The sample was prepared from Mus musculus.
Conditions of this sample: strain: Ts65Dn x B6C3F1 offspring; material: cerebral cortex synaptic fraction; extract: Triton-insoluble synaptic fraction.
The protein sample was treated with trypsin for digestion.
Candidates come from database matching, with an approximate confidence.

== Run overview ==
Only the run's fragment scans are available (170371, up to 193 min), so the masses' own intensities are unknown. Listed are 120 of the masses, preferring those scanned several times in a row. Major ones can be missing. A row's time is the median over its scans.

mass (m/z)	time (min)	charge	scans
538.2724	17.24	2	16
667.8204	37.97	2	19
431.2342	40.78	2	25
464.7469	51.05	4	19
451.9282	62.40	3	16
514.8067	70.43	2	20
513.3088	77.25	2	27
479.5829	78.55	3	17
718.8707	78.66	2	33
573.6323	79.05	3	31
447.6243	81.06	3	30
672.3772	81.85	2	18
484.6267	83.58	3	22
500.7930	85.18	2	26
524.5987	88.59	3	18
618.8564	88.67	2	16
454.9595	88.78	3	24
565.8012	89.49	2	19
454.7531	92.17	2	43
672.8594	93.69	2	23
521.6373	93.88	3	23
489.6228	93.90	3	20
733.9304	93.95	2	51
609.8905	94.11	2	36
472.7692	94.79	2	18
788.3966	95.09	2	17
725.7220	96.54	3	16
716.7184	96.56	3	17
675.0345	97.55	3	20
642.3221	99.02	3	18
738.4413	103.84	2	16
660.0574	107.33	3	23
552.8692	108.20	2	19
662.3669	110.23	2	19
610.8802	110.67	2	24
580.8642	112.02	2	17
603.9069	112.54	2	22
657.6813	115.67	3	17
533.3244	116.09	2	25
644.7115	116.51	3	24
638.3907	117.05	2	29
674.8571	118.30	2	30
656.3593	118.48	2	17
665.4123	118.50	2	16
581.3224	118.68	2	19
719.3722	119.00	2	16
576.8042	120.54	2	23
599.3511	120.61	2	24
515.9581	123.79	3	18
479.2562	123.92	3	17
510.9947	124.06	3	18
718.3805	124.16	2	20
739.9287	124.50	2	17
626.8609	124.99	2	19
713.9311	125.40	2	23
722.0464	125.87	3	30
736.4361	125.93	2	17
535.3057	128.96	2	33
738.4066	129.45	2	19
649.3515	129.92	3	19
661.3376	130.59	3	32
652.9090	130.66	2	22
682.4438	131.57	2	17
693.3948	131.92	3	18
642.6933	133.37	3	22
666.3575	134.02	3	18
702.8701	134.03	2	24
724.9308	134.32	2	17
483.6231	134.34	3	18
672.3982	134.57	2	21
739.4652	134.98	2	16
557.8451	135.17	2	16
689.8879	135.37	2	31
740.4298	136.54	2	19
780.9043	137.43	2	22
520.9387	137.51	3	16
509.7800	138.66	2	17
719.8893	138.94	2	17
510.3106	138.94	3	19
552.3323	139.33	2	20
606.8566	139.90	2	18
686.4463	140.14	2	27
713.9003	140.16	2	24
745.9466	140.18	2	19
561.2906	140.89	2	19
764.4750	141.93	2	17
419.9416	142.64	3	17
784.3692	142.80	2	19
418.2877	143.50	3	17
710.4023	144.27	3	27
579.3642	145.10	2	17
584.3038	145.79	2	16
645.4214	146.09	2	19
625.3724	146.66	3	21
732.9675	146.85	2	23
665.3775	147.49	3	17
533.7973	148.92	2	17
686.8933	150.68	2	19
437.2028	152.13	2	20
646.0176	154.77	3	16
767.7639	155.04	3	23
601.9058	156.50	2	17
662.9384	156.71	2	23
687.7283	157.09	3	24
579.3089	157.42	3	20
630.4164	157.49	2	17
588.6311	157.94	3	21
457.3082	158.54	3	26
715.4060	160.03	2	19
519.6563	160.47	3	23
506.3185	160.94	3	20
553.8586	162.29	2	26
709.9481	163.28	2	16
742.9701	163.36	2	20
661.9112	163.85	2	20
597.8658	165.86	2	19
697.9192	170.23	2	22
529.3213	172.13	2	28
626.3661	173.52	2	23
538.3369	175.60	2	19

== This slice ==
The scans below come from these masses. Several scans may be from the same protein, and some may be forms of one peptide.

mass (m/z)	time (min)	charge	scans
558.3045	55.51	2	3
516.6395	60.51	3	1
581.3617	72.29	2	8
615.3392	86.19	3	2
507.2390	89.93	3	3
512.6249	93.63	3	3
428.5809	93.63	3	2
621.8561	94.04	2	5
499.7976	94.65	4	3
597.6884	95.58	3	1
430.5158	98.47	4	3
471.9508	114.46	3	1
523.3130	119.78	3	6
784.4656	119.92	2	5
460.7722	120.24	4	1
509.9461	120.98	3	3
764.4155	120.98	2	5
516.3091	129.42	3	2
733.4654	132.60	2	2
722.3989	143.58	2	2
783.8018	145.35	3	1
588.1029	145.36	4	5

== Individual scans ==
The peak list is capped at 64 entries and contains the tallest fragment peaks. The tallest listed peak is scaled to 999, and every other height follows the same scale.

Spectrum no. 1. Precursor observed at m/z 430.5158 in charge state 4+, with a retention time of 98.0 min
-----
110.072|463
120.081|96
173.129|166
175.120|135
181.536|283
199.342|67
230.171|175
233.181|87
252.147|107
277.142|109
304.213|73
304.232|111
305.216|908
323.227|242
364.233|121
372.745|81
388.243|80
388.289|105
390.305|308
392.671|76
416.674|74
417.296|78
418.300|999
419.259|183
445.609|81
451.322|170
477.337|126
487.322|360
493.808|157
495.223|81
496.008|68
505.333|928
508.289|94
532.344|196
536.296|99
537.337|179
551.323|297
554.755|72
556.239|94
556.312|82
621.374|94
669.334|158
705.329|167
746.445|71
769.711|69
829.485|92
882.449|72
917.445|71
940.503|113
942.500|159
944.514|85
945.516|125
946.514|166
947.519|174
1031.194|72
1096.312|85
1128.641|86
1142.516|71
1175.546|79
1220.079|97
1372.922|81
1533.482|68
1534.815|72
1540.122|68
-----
Proposed sequence: [TMTpro]-LSLDELHRK[TMTpro] [0.99]
Fragment assignments: 110.072: immonium H | 304.213: y2^2 | 305.216: cleaved tag | 364.233: y3-NH3^2 | 372.745: y3^2 | 390.305: a1 | 418.300: b1 | 451.322: y1 | 477.337: a2 | 487.322: b2-H2O | 493.808: y5^2 | 495.223: internal DELH | 505.333: b2 | 536.296: internal ELHR | 551.323: y6^2

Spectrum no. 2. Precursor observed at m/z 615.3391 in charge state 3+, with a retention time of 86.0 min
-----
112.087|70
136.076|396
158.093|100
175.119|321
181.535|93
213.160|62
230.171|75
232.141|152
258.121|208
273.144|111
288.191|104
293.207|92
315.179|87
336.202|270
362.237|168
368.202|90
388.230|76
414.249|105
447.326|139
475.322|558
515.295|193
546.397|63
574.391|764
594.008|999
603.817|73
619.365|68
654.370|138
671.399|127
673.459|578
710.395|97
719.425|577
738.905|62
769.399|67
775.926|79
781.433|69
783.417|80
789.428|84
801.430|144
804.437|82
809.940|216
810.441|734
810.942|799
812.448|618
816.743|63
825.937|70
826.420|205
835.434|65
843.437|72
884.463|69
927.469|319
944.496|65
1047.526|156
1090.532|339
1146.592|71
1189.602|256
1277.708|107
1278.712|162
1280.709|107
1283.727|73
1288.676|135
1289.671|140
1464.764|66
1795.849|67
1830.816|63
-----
Proposed sequence: [TMTpro]-GIVVYTGDRTVM[Oxidation]GR [0.99]
Fragment assignments: 112.087: immonium R-NH3 | 136.076: immonium Y | 158.093: y1-NH3 | 175.119: y1 | 232.141: y2 | 315.179: y3-CH4SO | 336.202: y6-CH4SO^2 | 362.237: b1 | 368.202: y6^2 | 414.249: y4-CH4SO | 447.326: a2 | 475.322: b2 | 515.295: y5-CH4SO | 546.397: a3 | 574.391: b3 | 594.008: p-CH4SO^3 | 671.399: y6-CH4SO | 673.459: b4 | 944.496: y9-CH4SO | 1464.764: y13-H2O

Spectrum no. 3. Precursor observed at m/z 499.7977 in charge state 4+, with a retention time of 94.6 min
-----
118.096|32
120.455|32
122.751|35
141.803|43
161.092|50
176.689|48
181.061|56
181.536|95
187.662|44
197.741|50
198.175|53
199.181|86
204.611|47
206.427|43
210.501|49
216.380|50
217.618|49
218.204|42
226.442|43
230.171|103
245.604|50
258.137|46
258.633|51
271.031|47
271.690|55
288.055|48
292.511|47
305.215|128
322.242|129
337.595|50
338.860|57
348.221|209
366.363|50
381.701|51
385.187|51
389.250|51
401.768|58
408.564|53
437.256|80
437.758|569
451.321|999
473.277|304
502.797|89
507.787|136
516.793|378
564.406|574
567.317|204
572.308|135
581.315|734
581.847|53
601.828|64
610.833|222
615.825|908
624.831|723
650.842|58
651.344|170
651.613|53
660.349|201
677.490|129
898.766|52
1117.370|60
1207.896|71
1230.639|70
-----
Proposed sequence: [TMTpro]-RAVAGDASESALLK[TMTpro] [0.99]
Fragment assignments: 305.215: cleaved tag | 437.758: b6^2 | 451.321: y1 | 473.277: b7^2 | 507.787: b8-H2O^2 | 516.793: b8^2 | 564.406: y2 | 572.308: b9-H2O^2 | 581.315: b9^2 | 615.825: b10-H2O^2 | 624.831: b10^2 | 651.344: b11-H2O^2 | 660.349: b11^2 | 677.490: y3 | 1230.639: b10-H2O

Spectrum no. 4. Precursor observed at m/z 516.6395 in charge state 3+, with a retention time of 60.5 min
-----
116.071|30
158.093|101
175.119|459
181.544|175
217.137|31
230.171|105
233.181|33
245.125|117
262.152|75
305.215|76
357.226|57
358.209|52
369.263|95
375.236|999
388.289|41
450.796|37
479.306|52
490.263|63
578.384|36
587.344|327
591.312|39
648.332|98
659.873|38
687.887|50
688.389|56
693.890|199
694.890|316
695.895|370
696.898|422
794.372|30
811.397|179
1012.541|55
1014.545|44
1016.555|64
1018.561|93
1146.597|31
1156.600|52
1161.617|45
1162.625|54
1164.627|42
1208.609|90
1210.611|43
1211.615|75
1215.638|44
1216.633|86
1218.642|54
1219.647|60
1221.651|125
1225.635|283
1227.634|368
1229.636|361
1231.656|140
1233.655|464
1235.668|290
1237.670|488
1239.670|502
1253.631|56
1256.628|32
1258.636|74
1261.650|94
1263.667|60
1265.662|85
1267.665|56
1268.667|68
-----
Proposed sequence: [TMTpro]-K[TMTpro]YGTDLSR [0.99]
Fragment assignments: 158.093: y1-NH3 | 175.119: y1 | 245.125: y2-NH3 | 262.152: y2 | 305.215: cleaved tag | 357.226: y3-H2O | 358.209: y3-NH3 | 369.263: b1^2 | 375.236: y3 | 450.796: b2^2 | 479.306: b3^2 | 490.263: y4 | 587.344: b5^2 | 591.312: y5 | 648.332: y6 | 794.372: y7-NH3 | 811.397: y7

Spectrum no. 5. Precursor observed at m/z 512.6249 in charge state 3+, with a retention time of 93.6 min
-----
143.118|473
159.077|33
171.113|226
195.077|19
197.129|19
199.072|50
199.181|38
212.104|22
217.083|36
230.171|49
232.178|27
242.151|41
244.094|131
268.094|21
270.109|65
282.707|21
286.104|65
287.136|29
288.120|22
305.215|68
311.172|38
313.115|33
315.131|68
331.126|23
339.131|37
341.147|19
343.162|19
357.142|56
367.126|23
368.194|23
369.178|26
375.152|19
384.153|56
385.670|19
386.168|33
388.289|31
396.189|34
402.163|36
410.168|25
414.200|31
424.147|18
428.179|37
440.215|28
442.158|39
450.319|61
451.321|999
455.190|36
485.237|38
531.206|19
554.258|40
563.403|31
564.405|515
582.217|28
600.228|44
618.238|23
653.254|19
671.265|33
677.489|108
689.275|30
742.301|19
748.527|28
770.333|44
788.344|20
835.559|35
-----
Compared with scan 3, the neutral mass is about 460.31 Da lighter. The peaks in common include that scan's y1, y2 and y3.
Proposed sequence: AVAGDASESALLK[TMTpro] [0.99]
Fragment assignments: 143.118: a2 | 159.077: internal AS | 171.113: b2 | 199.072: internal SE-H2O | 217.083: internal SE | 242.151: b3 | 244.094: internal AGD | 270.109: internal ASE-H2O | 282.707: y2^2 | 288.120: internal ASE | 305.215: cleaved tag | 315.131: internal AGDA | 331.126: internal GDAS | 343.162: internal VAGD | 375.152: internal ASES | 396.189: b5-H2O | 414.200: b5 | 451.321: y1 | 485.237: b6 | 554.258: b7-H2O | 564.405: y2 | 677.489: y3 | 748.527: y4 | 770.333: b9-H2O | 788.344: b9 | 835.559: y5

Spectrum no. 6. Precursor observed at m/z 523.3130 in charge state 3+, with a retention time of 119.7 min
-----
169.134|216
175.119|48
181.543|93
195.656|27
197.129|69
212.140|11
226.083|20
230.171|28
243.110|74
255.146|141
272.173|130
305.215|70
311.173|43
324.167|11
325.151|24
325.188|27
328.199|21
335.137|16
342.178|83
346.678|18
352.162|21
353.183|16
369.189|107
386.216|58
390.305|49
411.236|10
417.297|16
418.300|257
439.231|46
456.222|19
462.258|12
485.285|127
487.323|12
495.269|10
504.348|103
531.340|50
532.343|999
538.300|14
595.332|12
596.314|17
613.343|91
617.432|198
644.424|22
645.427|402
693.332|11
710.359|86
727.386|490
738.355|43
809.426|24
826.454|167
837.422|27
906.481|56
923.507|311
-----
Proposed sequence: [TMTpro]-LNIPVNQVNPR [0.99]
Fragment assignments: 169.134: internal PV-CO | 175.119: y1 | 197.129: internal PV | 243.110: internal NQ | 255.146: y2-NH3 | 272.173: y2 | 305.215: cleaved tag | 311.173: internal PVN | 325.188: internal NIP | 342.178: internal VNQ | 369.189: y3-NH3 | 386.216: y3 | 390.305: a1 | 418.300: b1 | 439.231: internal PVNQ | 456.222: internal NQVN | 462.258: y8^2 | 485.285: y4 | 504.348: a2 | 532.343: b2 | 538.300: internal PVNQV | 596.314: y5-NH3 | 613.343: y5 | 617.432: a3 | 645.427: b3 | 710.359: y6-NH3 | 727.386: y6 | 809.426: y7-NH3 | 826.454: y7 | 906.481: y8-NH3 | 923.507: y8

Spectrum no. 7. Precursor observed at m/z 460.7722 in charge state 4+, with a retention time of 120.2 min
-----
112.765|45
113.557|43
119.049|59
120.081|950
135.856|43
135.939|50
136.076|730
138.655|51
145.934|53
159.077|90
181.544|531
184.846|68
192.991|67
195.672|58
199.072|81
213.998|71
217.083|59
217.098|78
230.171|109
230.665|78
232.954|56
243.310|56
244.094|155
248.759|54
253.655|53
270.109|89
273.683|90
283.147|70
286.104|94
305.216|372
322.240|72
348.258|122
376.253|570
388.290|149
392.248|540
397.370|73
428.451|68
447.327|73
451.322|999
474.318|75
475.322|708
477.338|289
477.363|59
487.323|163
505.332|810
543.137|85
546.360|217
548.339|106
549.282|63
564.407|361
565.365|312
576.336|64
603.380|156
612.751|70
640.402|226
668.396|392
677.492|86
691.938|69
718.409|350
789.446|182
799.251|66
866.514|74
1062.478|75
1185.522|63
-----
Relative to scan 5, the neutral mass is about 304.21 Da heavier. Shared peaks include scan 5's y1, y2 and y3. Shifted by that mass: scan 5's b2 to 475.322, b3 to 546.360, b5 to 718.409, b6 to 789.446.
Proposed sequence: [TMTpro]-AVAGDASESALLK[TMTpro] [0.99]
Fragment assignments: 244.094: internal AGD | 305.216: cleaved tag | 348.258: a1 | 376.253: b1 | 447.327: a2 | 451.322: y1 | 475.322: b2 | 546.360: b3 | 564.407: y2 | 603.380: b4 | 677.492: y3 | 718.409: b5 | 789.446: b6

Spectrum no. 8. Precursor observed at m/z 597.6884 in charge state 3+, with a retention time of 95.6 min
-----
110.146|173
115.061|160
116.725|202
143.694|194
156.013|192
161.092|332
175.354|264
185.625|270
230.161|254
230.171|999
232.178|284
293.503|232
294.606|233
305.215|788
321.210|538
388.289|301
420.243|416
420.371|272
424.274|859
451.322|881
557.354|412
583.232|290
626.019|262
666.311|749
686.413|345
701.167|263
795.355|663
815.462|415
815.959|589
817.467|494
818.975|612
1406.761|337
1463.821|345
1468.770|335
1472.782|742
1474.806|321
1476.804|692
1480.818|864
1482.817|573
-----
Proposed sequence: [TMTpro]-DMDELK[TMTpro]K[TMTpro] [0.65]
Fragment assignments: 305.215: cleaved tag | 420.243: b1 | 451.322: y1 | 666.311: b3 | 686.413: y6^2 | 795.355: b4

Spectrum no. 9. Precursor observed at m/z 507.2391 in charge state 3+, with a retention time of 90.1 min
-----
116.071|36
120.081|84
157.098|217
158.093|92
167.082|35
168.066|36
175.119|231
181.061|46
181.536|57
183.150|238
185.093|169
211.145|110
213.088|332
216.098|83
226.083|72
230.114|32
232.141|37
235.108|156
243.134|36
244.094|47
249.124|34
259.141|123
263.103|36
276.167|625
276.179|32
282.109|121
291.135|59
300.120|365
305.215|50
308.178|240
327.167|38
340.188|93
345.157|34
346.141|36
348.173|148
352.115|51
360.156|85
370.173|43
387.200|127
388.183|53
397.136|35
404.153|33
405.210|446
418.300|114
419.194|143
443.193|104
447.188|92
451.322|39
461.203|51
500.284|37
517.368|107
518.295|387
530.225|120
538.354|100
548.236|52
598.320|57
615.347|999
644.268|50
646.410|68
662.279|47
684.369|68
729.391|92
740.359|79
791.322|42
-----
Proposed sequence: SPDFTNENPLETR [0.99]
Fragment assignments: 120.081: immonium F | 157.098: a2 | 158.093: y1-NH3 | 167.082: b2-H2O | 175.119: y1 | 183.150: internal PL-CO | 185.093: b2 | 211.145: internal PL | 213.088: internal PD | 216.098: internal TN | 226.083: internal NE-H2O | 235.108: internal DF-CO | 243.134: internal LE | 244.094: internal NE | 249.124: internal FT | 259.141: y2-NH3 | 263.103: internal DF | 276.167: y2 | 282.109: b3-H2O | 300.120: b3 | 308.178: y5^2 | 340.188: internal PLE | 360.156: internal PDF | 387.200: y3-H2O | 388.183: y3-NH3 | 405.210: y3 | 419.194: a4 | 447.188: b4 | 461.203: internal PDFT | 500.284: y4-H2O | 518.295: y4 | 530.225: b5-H2O | 548.236: b5 | 598.320: y5-NH3 | 615.347: y5 | 644.268: b6-H2O | 662.279: b6 | 729.391: y6 | 791.322: b7

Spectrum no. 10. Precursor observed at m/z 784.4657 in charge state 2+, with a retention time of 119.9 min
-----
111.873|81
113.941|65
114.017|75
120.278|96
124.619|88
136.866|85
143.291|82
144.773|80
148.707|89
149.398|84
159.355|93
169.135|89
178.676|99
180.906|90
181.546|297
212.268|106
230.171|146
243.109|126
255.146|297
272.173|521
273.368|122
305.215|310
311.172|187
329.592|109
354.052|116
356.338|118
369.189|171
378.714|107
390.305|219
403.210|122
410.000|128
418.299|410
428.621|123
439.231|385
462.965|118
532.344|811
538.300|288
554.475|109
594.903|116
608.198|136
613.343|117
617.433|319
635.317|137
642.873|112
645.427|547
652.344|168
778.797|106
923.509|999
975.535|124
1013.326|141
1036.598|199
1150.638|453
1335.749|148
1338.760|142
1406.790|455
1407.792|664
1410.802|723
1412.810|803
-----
The same neutral mass as scan 6, in a different charge state and at about the same time. Recurring here: scan 6's b1, b2, b3, y2, y5 and y8.
Proposed sequence: [TMTpro]-LNIPVNQVNPR [0.99]
Fragment assignments: 255.146: y2-NH3 | 272.173: y2 | 305.215: cleaved tag | 311.172: internal PVN | 369.189: y3-NH3 | 390.305: a1 | 418.299: b1 | 439.231: internal PVNQ | 532.344: b2 | 538.300: internal PVNQV | 613.343: y5 | 617.433: a3 | 645.427: b3 | 652.344: internal PVNQVN | 923.509: y8 | 1036.598: y9 | 1150.638: y10

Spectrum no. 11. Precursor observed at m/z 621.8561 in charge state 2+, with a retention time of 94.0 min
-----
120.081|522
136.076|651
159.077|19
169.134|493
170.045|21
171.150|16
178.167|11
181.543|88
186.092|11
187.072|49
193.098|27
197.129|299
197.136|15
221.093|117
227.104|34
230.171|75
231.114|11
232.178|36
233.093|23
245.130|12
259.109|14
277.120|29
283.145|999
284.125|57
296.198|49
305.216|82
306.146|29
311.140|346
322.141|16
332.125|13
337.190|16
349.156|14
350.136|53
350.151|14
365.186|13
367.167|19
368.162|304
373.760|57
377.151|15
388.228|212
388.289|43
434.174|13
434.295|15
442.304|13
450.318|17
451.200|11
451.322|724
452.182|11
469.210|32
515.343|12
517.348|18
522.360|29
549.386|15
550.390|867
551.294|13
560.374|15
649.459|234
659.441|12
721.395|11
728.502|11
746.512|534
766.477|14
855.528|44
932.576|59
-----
Proposed sequence: FYGEPVVK[TMTpro] [0.99]
Fragment assignments: 120.081: immonium F | 136.076: immonium Y | 159.077: internal GE-CO | 169.134: internal PV-CO | 187.072: internal GE | 193.098: internal YG-CO | 197.129: internal PV | 221.093: internal YG | 227.104: internal EP | 283.145: a2 | 284.125: internal GEP | 296.198: internal PVV | 305.216: cleaved tag | 311.140: b2 | 332.125: internal YGE-H2O | 350.136: internal YGE | 350.151: b3-H2O | 368.162: b3 | 373.760: y4^2 | 434.295: y1-NH3 | 451.322: y1 | 550.390: y2 | 649.459: y3 | 728.502: y4-H2O | 746.512: y4 | 932.576: y6

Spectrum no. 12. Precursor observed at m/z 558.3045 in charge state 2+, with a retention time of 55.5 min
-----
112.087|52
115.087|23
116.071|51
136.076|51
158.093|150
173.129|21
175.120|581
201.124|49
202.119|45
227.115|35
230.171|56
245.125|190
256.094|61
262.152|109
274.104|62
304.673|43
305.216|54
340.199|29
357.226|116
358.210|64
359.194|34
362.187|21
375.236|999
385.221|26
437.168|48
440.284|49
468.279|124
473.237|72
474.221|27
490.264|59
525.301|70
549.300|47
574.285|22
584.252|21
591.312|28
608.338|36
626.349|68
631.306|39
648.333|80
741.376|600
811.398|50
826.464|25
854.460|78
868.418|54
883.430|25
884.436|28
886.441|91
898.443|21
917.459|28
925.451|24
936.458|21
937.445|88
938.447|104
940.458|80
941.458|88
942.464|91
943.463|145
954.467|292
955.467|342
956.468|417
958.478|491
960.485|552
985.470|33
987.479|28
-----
Relative to scan 4, this peptide measures about 432.30 Da lighter. Recurring here: scan 4's y1, y2, y3, y4, y5 and y6.
Proposed sequence: [TMTpro]-YGTDLSR [0.99]
Fragment assignments: 112.087: immonium R-NH3 | 136.076: immonium Y | 158.093: y1-NH3 | 173.129: internal LS-CO | 175.120: y1 | 201.124: internal LS | 245.125: y2-NH3 | 256.094: internal GTD-H2O | 262.152: y2 | 274.104: internal GTD | 305.216: cleaved tag | 357.226: y3-H2O | 358.210: y3-NH3 | 375.236: y3 | 440.284: a1 | 468.279: b1 | 473.237: y4-NH3 | 490.264: y4 | 525.301: b2 | 549.300: p-H2O^2 | 574.285: y5-NH3 | 591.312: y5 | 608.338: b3-H2O | 626.349: b3 | 631.306: y6-NH3 | 648.333: y6 | 741.376: b4 | 826.464: a5 | 854.460: b5

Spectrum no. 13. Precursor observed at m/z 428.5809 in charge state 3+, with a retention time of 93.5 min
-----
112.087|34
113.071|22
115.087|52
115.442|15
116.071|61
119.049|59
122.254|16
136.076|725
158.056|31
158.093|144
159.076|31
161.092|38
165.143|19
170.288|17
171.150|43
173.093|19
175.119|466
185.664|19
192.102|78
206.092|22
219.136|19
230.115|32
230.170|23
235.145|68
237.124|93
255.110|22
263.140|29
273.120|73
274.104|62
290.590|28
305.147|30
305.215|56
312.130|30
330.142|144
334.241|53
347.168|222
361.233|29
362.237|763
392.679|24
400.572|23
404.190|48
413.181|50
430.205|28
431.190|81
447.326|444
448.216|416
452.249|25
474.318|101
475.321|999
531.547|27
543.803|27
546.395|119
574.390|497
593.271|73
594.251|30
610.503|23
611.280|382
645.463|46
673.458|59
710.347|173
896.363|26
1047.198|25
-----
Against scan 2, this peptide measures about 560.27 Da lighter. The peaks in common include that scan's b1, b2, b3, b4 and y1.
Proposed sequence: [TMTpro]-GIVVYTGDR [0.99]
Fragment assignments: 112.087: immonium R-NH3 | 136.076: immonium Y | 158.093: y1-NH3 | 159.076: internal TG | 175.119: y1 | 235.145: internal VY-CO | 263.140: internal VY | 273.120: y2-NH3 | 274.104: internal TGD | 305.215: cleaved tag | 330.142: y3-NH3 | 334.241: a1 | 347.168: y3 | 362.237: b1 | 430.205: y4-H2O | 431.190: y4-NH3 | 447.326: a2 | 448.216: y4 | 475.321: b2 | 546.395: a3 | 574.390: b3 | 593.271: y5-H2O | 594.251: y5-NH3 | 611.280: y5 | 645.463: a4 | 673.458: b4 | 710.347: y6

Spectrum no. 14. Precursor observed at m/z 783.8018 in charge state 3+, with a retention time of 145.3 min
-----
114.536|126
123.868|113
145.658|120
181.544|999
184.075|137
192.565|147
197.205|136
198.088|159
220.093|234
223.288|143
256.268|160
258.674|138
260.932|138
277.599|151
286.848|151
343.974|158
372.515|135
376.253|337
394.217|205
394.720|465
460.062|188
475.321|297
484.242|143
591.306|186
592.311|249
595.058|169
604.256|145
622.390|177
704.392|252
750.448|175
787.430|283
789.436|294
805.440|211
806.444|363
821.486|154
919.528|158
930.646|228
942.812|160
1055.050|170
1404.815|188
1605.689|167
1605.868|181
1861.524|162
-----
Proposed sequence: [TMTpro]-AVFQANQENLPILK[TMTpro]R [0.90]
Fragment assignments: 376.253: b1 | 475.321: b2 | 622.390: b3 | 750.448: b4 | 821.486: b5 | 930.646: y5

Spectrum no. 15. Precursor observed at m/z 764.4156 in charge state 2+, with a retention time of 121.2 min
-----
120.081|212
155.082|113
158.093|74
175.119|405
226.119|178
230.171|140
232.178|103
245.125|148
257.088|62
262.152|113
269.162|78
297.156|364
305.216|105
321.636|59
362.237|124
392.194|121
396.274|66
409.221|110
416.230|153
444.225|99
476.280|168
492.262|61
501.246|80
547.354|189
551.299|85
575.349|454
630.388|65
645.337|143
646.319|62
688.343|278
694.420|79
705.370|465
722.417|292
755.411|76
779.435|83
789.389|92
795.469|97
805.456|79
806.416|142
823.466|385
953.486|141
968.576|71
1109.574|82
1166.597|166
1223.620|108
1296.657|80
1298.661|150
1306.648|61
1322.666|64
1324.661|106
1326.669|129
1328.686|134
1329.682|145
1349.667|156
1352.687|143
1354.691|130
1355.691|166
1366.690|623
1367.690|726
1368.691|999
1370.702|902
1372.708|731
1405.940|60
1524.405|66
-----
Proposed sequence: [TMTpro]-GGGVFTPGAAFSR [0.99]
Fragment assignments: 120.081: immonium F | 158.093: y1-NH3 | 175.119: y1 | 226.119: internal PGA | 245.125: y2-NH3 | 262.152: y2 | 297.156: internal PGAA | 305.216: cleaved tag | 362.237: b1 | 392.194: y3-NH3 | 409.221: y3 | 444.225: internal PGAAF | 476.280: b3 | 547.354: a4 | 551.299: y5 | 575.349: b4 | 688.343: y7-NH3 | 694.420: a5 | 705.370: y7 | 722.417: b5 | 755.411: p-H2O^2 | 789.389: y8-NH3 | 795.469: a6 | 805.456: b6-H2O | 806.416: y8 | 823.466: b6 | 953.486: y9 | 1109.574: y11 | 1166.597: y12

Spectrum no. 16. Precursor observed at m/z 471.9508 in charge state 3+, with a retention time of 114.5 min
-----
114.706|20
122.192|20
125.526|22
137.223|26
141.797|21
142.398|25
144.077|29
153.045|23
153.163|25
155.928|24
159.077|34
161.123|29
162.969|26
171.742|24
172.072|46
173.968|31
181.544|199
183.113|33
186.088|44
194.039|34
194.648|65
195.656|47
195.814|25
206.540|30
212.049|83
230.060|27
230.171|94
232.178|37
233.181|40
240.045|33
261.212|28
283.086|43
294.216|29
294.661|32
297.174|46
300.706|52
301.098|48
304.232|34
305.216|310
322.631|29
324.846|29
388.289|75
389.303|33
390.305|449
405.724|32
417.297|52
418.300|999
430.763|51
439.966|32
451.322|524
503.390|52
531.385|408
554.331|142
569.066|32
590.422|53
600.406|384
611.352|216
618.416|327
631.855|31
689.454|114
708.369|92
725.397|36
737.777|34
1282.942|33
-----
Proposed sequence: [TMTpro]-IISANGCK[TMTpro] [0.99]
Fragment assignments: 144.077: internal NG-CO | 159.077: internal SA | 172.072: internal NG | 186.088: internal AN | 305.216: cleaved tag | 390.305: a1 | 418.300: b1 | 451.322: y1 | 503.390: a2 | 531.385: b2 | 554.331: y2 | 590.422: a3 | 600.406: b3-H2O | 611.352: y3 | 618.416: b3 | 689.454: b4 | 708.369: y4-NH3 | 725.397: y4

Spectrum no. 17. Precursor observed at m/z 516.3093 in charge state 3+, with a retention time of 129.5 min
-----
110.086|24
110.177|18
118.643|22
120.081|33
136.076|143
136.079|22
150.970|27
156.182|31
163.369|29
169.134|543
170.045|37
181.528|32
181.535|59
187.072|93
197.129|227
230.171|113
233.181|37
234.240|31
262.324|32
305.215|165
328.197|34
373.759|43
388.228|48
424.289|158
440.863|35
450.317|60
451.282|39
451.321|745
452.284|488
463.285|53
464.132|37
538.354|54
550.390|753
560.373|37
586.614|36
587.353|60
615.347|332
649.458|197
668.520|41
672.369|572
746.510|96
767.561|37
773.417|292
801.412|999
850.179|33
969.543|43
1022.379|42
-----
Relative to scan 11, the neutral mass is about 304.21 Da heavier. Shared peaks include scan 11's y1, y2, y3, y4 and y4^2. Moved by the same mass: scan 11's b2 to 615.347, b3 to 672.369.
Proposed sequence: [TMTpro]-FYGEPVVK[TMTpro] [0.99]
Fragment assignments: 120.081: immonium F | 136.076: immonium Y | 169.134: internal PV-CO | 187.072: internal GE | 197.129: internal PV | 305.215: cleaved tag | 373.759: y4^2 | 424.289: a1 | 451.321: y1 | 452.284: b1 | 550.390: y2 | 587.353: a2 | 615.347: b2 | 649.458: y3 | 672.369: b3 | 746.510: y4 | 773.417: a4 | 801.412: b4

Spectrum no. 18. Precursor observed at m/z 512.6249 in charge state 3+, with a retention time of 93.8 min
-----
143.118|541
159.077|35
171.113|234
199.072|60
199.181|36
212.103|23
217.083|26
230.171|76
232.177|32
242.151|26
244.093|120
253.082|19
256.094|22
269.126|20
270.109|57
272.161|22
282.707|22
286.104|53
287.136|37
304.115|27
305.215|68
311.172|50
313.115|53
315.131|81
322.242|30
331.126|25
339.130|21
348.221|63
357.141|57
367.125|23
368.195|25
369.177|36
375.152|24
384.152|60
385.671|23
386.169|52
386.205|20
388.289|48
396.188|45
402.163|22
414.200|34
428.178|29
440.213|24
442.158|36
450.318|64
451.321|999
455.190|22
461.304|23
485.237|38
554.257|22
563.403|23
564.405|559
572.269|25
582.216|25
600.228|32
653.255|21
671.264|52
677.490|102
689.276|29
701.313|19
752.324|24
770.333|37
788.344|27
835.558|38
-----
Same precursor as scan 5 and at about the same time. Recurring here: that scan's b5, b6, b9, y1, y2, y2^2, y3 and y5.
Proposed sequence: AVAGDASESALLK[TMTpro] [0.99]
Fragment assignments: 143.118: a2 | 159.077: internal AS | 171.113: b2 | 199.072: internal SE-H2O | 217.083: internal SE | 242.151: b3 | 244.093: internal AGD | 272.161: internal SAL | 282.707: y2^2 | 286.104: internal SES-H2O | 304.115: internal SES | 305.215: cleaved tag | 315.131: internal AGDA | 331.126: internal GDAS | 375.152: internal ASES | 386.205: a5 | 396.188: b5-H2O | 414.200: b5 | 451.321: y1 | 485.237: b6 | 554.257: b7-H2O | 564.405: y2 | 572.269: b7 | 677.490: y3 | 701.313: b8 | 770.333: b9-H2O | 788.344: b9 | 835.558: y5

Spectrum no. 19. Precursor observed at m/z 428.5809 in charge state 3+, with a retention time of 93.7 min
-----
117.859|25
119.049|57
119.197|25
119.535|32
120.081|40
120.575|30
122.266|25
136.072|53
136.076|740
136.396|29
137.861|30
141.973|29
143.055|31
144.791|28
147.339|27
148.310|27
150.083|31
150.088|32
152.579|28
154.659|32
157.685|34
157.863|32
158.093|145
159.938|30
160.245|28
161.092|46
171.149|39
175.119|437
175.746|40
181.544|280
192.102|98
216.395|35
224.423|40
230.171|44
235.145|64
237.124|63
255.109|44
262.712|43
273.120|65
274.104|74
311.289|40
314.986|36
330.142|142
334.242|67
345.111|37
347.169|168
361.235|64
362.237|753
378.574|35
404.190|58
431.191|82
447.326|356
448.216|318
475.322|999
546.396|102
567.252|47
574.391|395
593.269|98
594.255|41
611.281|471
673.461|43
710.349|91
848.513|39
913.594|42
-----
The same precursor as scan 13 and at about the same time. The peaks in common include scan 13's b2, b3, b4, y1, y3, y4, y5 and y6.
Proposed sequence: [TMTpro]-GIVVYTGDR [0.99]
Fragment assignments: 136.076: immonium Y | 158.093: y1-NH3 | 175.119: y1 | 273.120: y2-NH3 | 274.104: internal TGD | 330.142: y3-NH3 | 334.242: a1 | 347.169: y3 | 362.237: b1 | 431.191: y4-NH3 | 447.326: a2 | 448.216: y4 | 475.322: b2 | 546.396: a3 | 574.391: b3 | 593.269: y5-H2O | 594.255: y5-NH3 | 611.281: y5 | 673.461: b4 | 710.349: y6

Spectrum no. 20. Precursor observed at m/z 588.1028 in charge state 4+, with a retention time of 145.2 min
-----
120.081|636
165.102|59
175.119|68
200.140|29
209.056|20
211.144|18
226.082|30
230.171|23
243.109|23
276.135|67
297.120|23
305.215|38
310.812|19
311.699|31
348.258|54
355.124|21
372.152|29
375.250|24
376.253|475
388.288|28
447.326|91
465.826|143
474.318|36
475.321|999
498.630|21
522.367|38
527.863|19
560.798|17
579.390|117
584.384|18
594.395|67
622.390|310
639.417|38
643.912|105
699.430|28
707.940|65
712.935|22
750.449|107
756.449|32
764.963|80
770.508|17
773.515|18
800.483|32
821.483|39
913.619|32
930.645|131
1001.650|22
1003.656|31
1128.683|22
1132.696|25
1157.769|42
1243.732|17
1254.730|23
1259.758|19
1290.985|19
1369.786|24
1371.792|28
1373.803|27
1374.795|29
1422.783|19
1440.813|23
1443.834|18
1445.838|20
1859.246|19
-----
The same neutral mass as scan 14, in a different charge state and at about the same time. Recurring here: that scan's b1, b2, b3, b4, b5 and y5.
Proposed sequence: [TMTpro]-AVFQANQENLPILK[TMTpro]R [0.99]
Fragment assignments: 120.081: immonium F | 175.119: y1 | 211.144: internal LP | 243.109: internal NQ | 276.135: internal FQ | 305.215: cleaved tag | 348.258: a1 | 372.152: internal NQE | 376.253: b1 | 447.326: a2 | 465.826: y5^2 | 475.321: b2 | 522.367: y6^2 | 579.390: y7^2 | 594.395: a3 | 622.390: b3 | 643.912: y8^2 | 699.430: y9-NH3^2 | 707.940: y9^2 | 750.449: b4 | 756.449: y10-NH3^2 | 764.963: y10^2 | 800.483: y11^2 | 821.483: b5 | 913.619: y5-NH3 | 930.645: y5 | 1157.769: y7

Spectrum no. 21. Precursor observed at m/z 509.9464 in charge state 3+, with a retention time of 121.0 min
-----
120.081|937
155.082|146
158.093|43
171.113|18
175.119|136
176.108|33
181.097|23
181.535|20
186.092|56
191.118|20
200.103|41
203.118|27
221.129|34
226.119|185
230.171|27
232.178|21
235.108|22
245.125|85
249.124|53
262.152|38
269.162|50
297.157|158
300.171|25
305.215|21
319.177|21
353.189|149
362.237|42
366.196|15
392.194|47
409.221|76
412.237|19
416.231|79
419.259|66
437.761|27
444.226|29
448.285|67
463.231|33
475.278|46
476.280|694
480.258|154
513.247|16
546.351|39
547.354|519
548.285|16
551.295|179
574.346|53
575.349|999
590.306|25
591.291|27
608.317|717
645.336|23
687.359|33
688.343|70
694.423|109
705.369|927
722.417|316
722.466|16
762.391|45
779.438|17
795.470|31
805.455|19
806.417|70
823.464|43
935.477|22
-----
Same neutral mass as scan 15, in a different charge state and at about the same time. Recurring here: that scan's b5, b6, y1, y2, y3, y5, y7 and y8.
Proposed sequence: [TMTpro]-GGGVFTPGAAFSR [0.99]
Fragment assignments: 120.081: immonium F | 155.082: internal PG | 158.093: y1-NH3 | 175.119: y1 | 200.103: internal GAA | 221.129: internal FT-CO | 226.119: internal PGA | 235.108: internal FS | 245.125: y2-NH3 | 249.124: internal FT | 262.152: y2 | 297.157: internal PGAA | 305.215: cleaved tag | 353.189: y7^2 | 362.237: b1 | 392.194: y3-NH3 | 409.221: y3 | 419.259: b2 | 444.226: internal PGAAF | 448.285: a3 | 463.231: y4-NH3 | 476.280: b3 | 480.258: y4 | 547.354: a4 | 551.295: y5 | 575.349: b4 | 590.306: y6-H2O | 591.291: y6-NH3 | 608.317: y6 | 687.359: y7-H2O | 688.343: y7-NH3 | 694.423: a5 | 705.369: y7 | 722.417: b5 | 795.470: a6 | 805.455: b6-H2O | 806.417: y8 | 823.464: b6 | 935.477: y9-H2O

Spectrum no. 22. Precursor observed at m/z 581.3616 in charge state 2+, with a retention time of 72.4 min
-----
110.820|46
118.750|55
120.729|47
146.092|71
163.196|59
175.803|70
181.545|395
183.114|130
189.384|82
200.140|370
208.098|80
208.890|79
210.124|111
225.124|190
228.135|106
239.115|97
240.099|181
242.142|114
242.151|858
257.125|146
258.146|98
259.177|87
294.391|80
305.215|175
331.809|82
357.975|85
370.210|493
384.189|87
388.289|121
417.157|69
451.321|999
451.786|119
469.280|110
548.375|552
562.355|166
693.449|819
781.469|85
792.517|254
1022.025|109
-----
Proposed sequence: LQQVLEK[TMTpro] [0.90]
Fragment assignments: 200.140: internal QV-CO | 225.124: b2-NH3 | 228.135: internal QV | 242.151: b2 | 257.125: internal QQ | 305.215: cleaved tag | 370.210: b3 | 451.321: y1 | 451.786: y5-H2O^2 | 469.280: b4 | 562.355: y2-H2O | 693.449: y3 | 792.517: y4

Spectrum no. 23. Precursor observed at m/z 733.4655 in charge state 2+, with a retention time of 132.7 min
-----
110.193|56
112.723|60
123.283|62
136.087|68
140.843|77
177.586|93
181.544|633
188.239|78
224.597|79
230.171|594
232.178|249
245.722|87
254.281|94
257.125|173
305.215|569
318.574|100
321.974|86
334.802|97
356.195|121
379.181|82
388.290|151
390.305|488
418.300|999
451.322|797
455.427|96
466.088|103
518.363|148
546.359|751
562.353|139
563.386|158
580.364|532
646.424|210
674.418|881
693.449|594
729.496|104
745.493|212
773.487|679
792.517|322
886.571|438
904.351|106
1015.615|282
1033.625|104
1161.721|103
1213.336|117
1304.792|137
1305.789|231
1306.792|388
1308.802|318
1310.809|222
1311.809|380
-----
Against scan 22, this peptide measures about 304.21 Da heavier. The peaks in common include that scan's y1, y3 and y4. Shifted by that mass: that scan's b2 to 546.359, b3 to 674.418, b4 to 773.487.
Proposed sequence: [TMTpro]-LQQVLEK[TMTpro] [0.99]
Fragment assignments: 257.125: internal QQ | 305.215: cleaved tag | 356.195: internal QQV | 390.305: a1 | 418.300: b1 | 451.322: y1 | 518.363: a2 | 546.359: b2 | 562.353: y2-H2O | 580.364: y2 | 646.424: a3 | 674.418: b3 | 693.449: y3 | 745.493: a4 | 773.487: b4 | 792.517: y4 | 886.571: b5 | 1015.615: b6

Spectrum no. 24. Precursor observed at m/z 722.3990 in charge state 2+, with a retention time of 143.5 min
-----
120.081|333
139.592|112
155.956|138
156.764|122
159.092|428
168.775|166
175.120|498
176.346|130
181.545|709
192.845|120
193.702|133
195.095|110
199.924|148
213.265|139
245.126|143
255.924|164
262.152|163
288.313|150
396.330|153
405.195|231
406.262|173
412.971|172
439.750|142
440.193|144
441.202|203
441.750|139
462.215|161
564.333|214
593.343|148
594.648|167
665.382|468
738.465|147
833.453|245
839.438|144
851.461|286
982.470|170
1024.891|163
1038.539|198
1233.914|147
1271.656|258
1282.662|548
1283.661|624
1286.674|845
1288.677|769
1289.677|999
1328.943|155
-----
Proposed sequence: [TMTpro]-TSATWFALSR [0.99]
Fragment assignments: 120.081: immonium F | 159.092: immonium W | 175.120: y1 | 245.126: y2-NH3 | 262.152: y2 | 405.195: internal WFA | 406.262: b1 | 564.333: b3 | 593.343: y5 | 665.382: b4 | 833.453: b5-H2O | 851.461: b5 | 1038.539: y9

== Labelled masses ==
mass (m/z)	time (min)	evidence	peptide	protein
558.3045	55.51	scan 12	[TMTpro]-YGTDLSR	Atp1a1
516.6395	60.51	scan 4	[TMTpro]-K[TMTpro]YGTDLSR	Atp1a1
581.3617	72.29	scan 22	LQQVLEK[TMTpro]	Sccpdh
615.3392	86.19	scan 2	[TMTpro]-GIVVYTGDRTVM[Oxidation]GR	Atp1a1
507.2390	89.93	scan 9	SPDFTNENPLETR	Atp1a1
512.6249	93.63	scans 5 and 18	AVAGDASESALLK[TMTpro]	Atp1a1
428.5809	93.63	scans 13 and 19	[TMTpro]-GIVVYTGDR	Atp1a1
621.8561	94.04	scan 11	FYGEPVVK[TMTpro]	Sccpdh
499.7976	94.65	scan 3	[TMTpro]-RAVAGDASESALLK[TMTpro]	Atp1a1
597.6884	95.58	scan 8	[TMTpro]-DMDELK[TMTpro]K[TMTpro] (uncertain)	Atp1a1, if the peptide is right
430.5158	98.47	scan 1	[TMTpro]-LSLDELHRK[TMTpro]	Atp1a1
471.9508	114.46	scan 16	[TMTpro]-IISANGCK[TMTpro]	Atp1a1
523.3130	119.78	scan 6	[TMTpro]-LNIPVNQVNPR	Atp1a1
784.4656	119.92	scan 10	[TMTpro]-LNIPVNQVNPR	Atp1a1
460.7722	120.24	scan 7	[TMTpro]-AVAGDASESALLK[TMTpro]	Atp1a1
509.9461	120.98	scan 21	[TMTpro]-GGGVFTPGAAFSR	Sccpdh
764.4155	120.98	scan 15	[TMTpro]-GGGVFTPGAAFSR	Sccpdh
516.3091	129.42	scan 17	[TMTpro]-FYGEPVVK[TMTpro]	Sccpdh
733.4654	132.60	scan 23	[TMTpro]-LQQVLEK[TMTpro]	Sccpdh
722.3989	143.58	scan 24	[TMTpro]-TSATWFALSR	Atp1a1
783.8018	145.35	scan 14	[TMTpro]-AVFQANQENLPILK[TMTpro]R	Atp1a1
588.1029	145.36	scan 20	[TMTpro]-AVFQANQENLPILK[TMTpro]R	Atp1a1

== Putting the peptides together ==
- Scans 1, 2, 3, 4, 5, 6, 7, 9, 10, 12, 13, 14, 16, 18, 19, 20 and 24: 12 peptides of Sodium/potassium-transporting ATPase subunit alpha-1 (Atp1a1, Q8VDN2). These scans cover residues 46-61, 205-212, 228-240, 256-269, 414-423, 431-458 and 648-658 of its 1023 residues. Scan 8 may belong here too.
- Scans 11, 15, 17, 21, 22 and 23: 3 peptides of Saccharopine dehydrogenase-like oxidoreductase (Sccpdh, Q8R127). These scans cover residues 52-58, 104-111 and 395-407 of its 429 residues.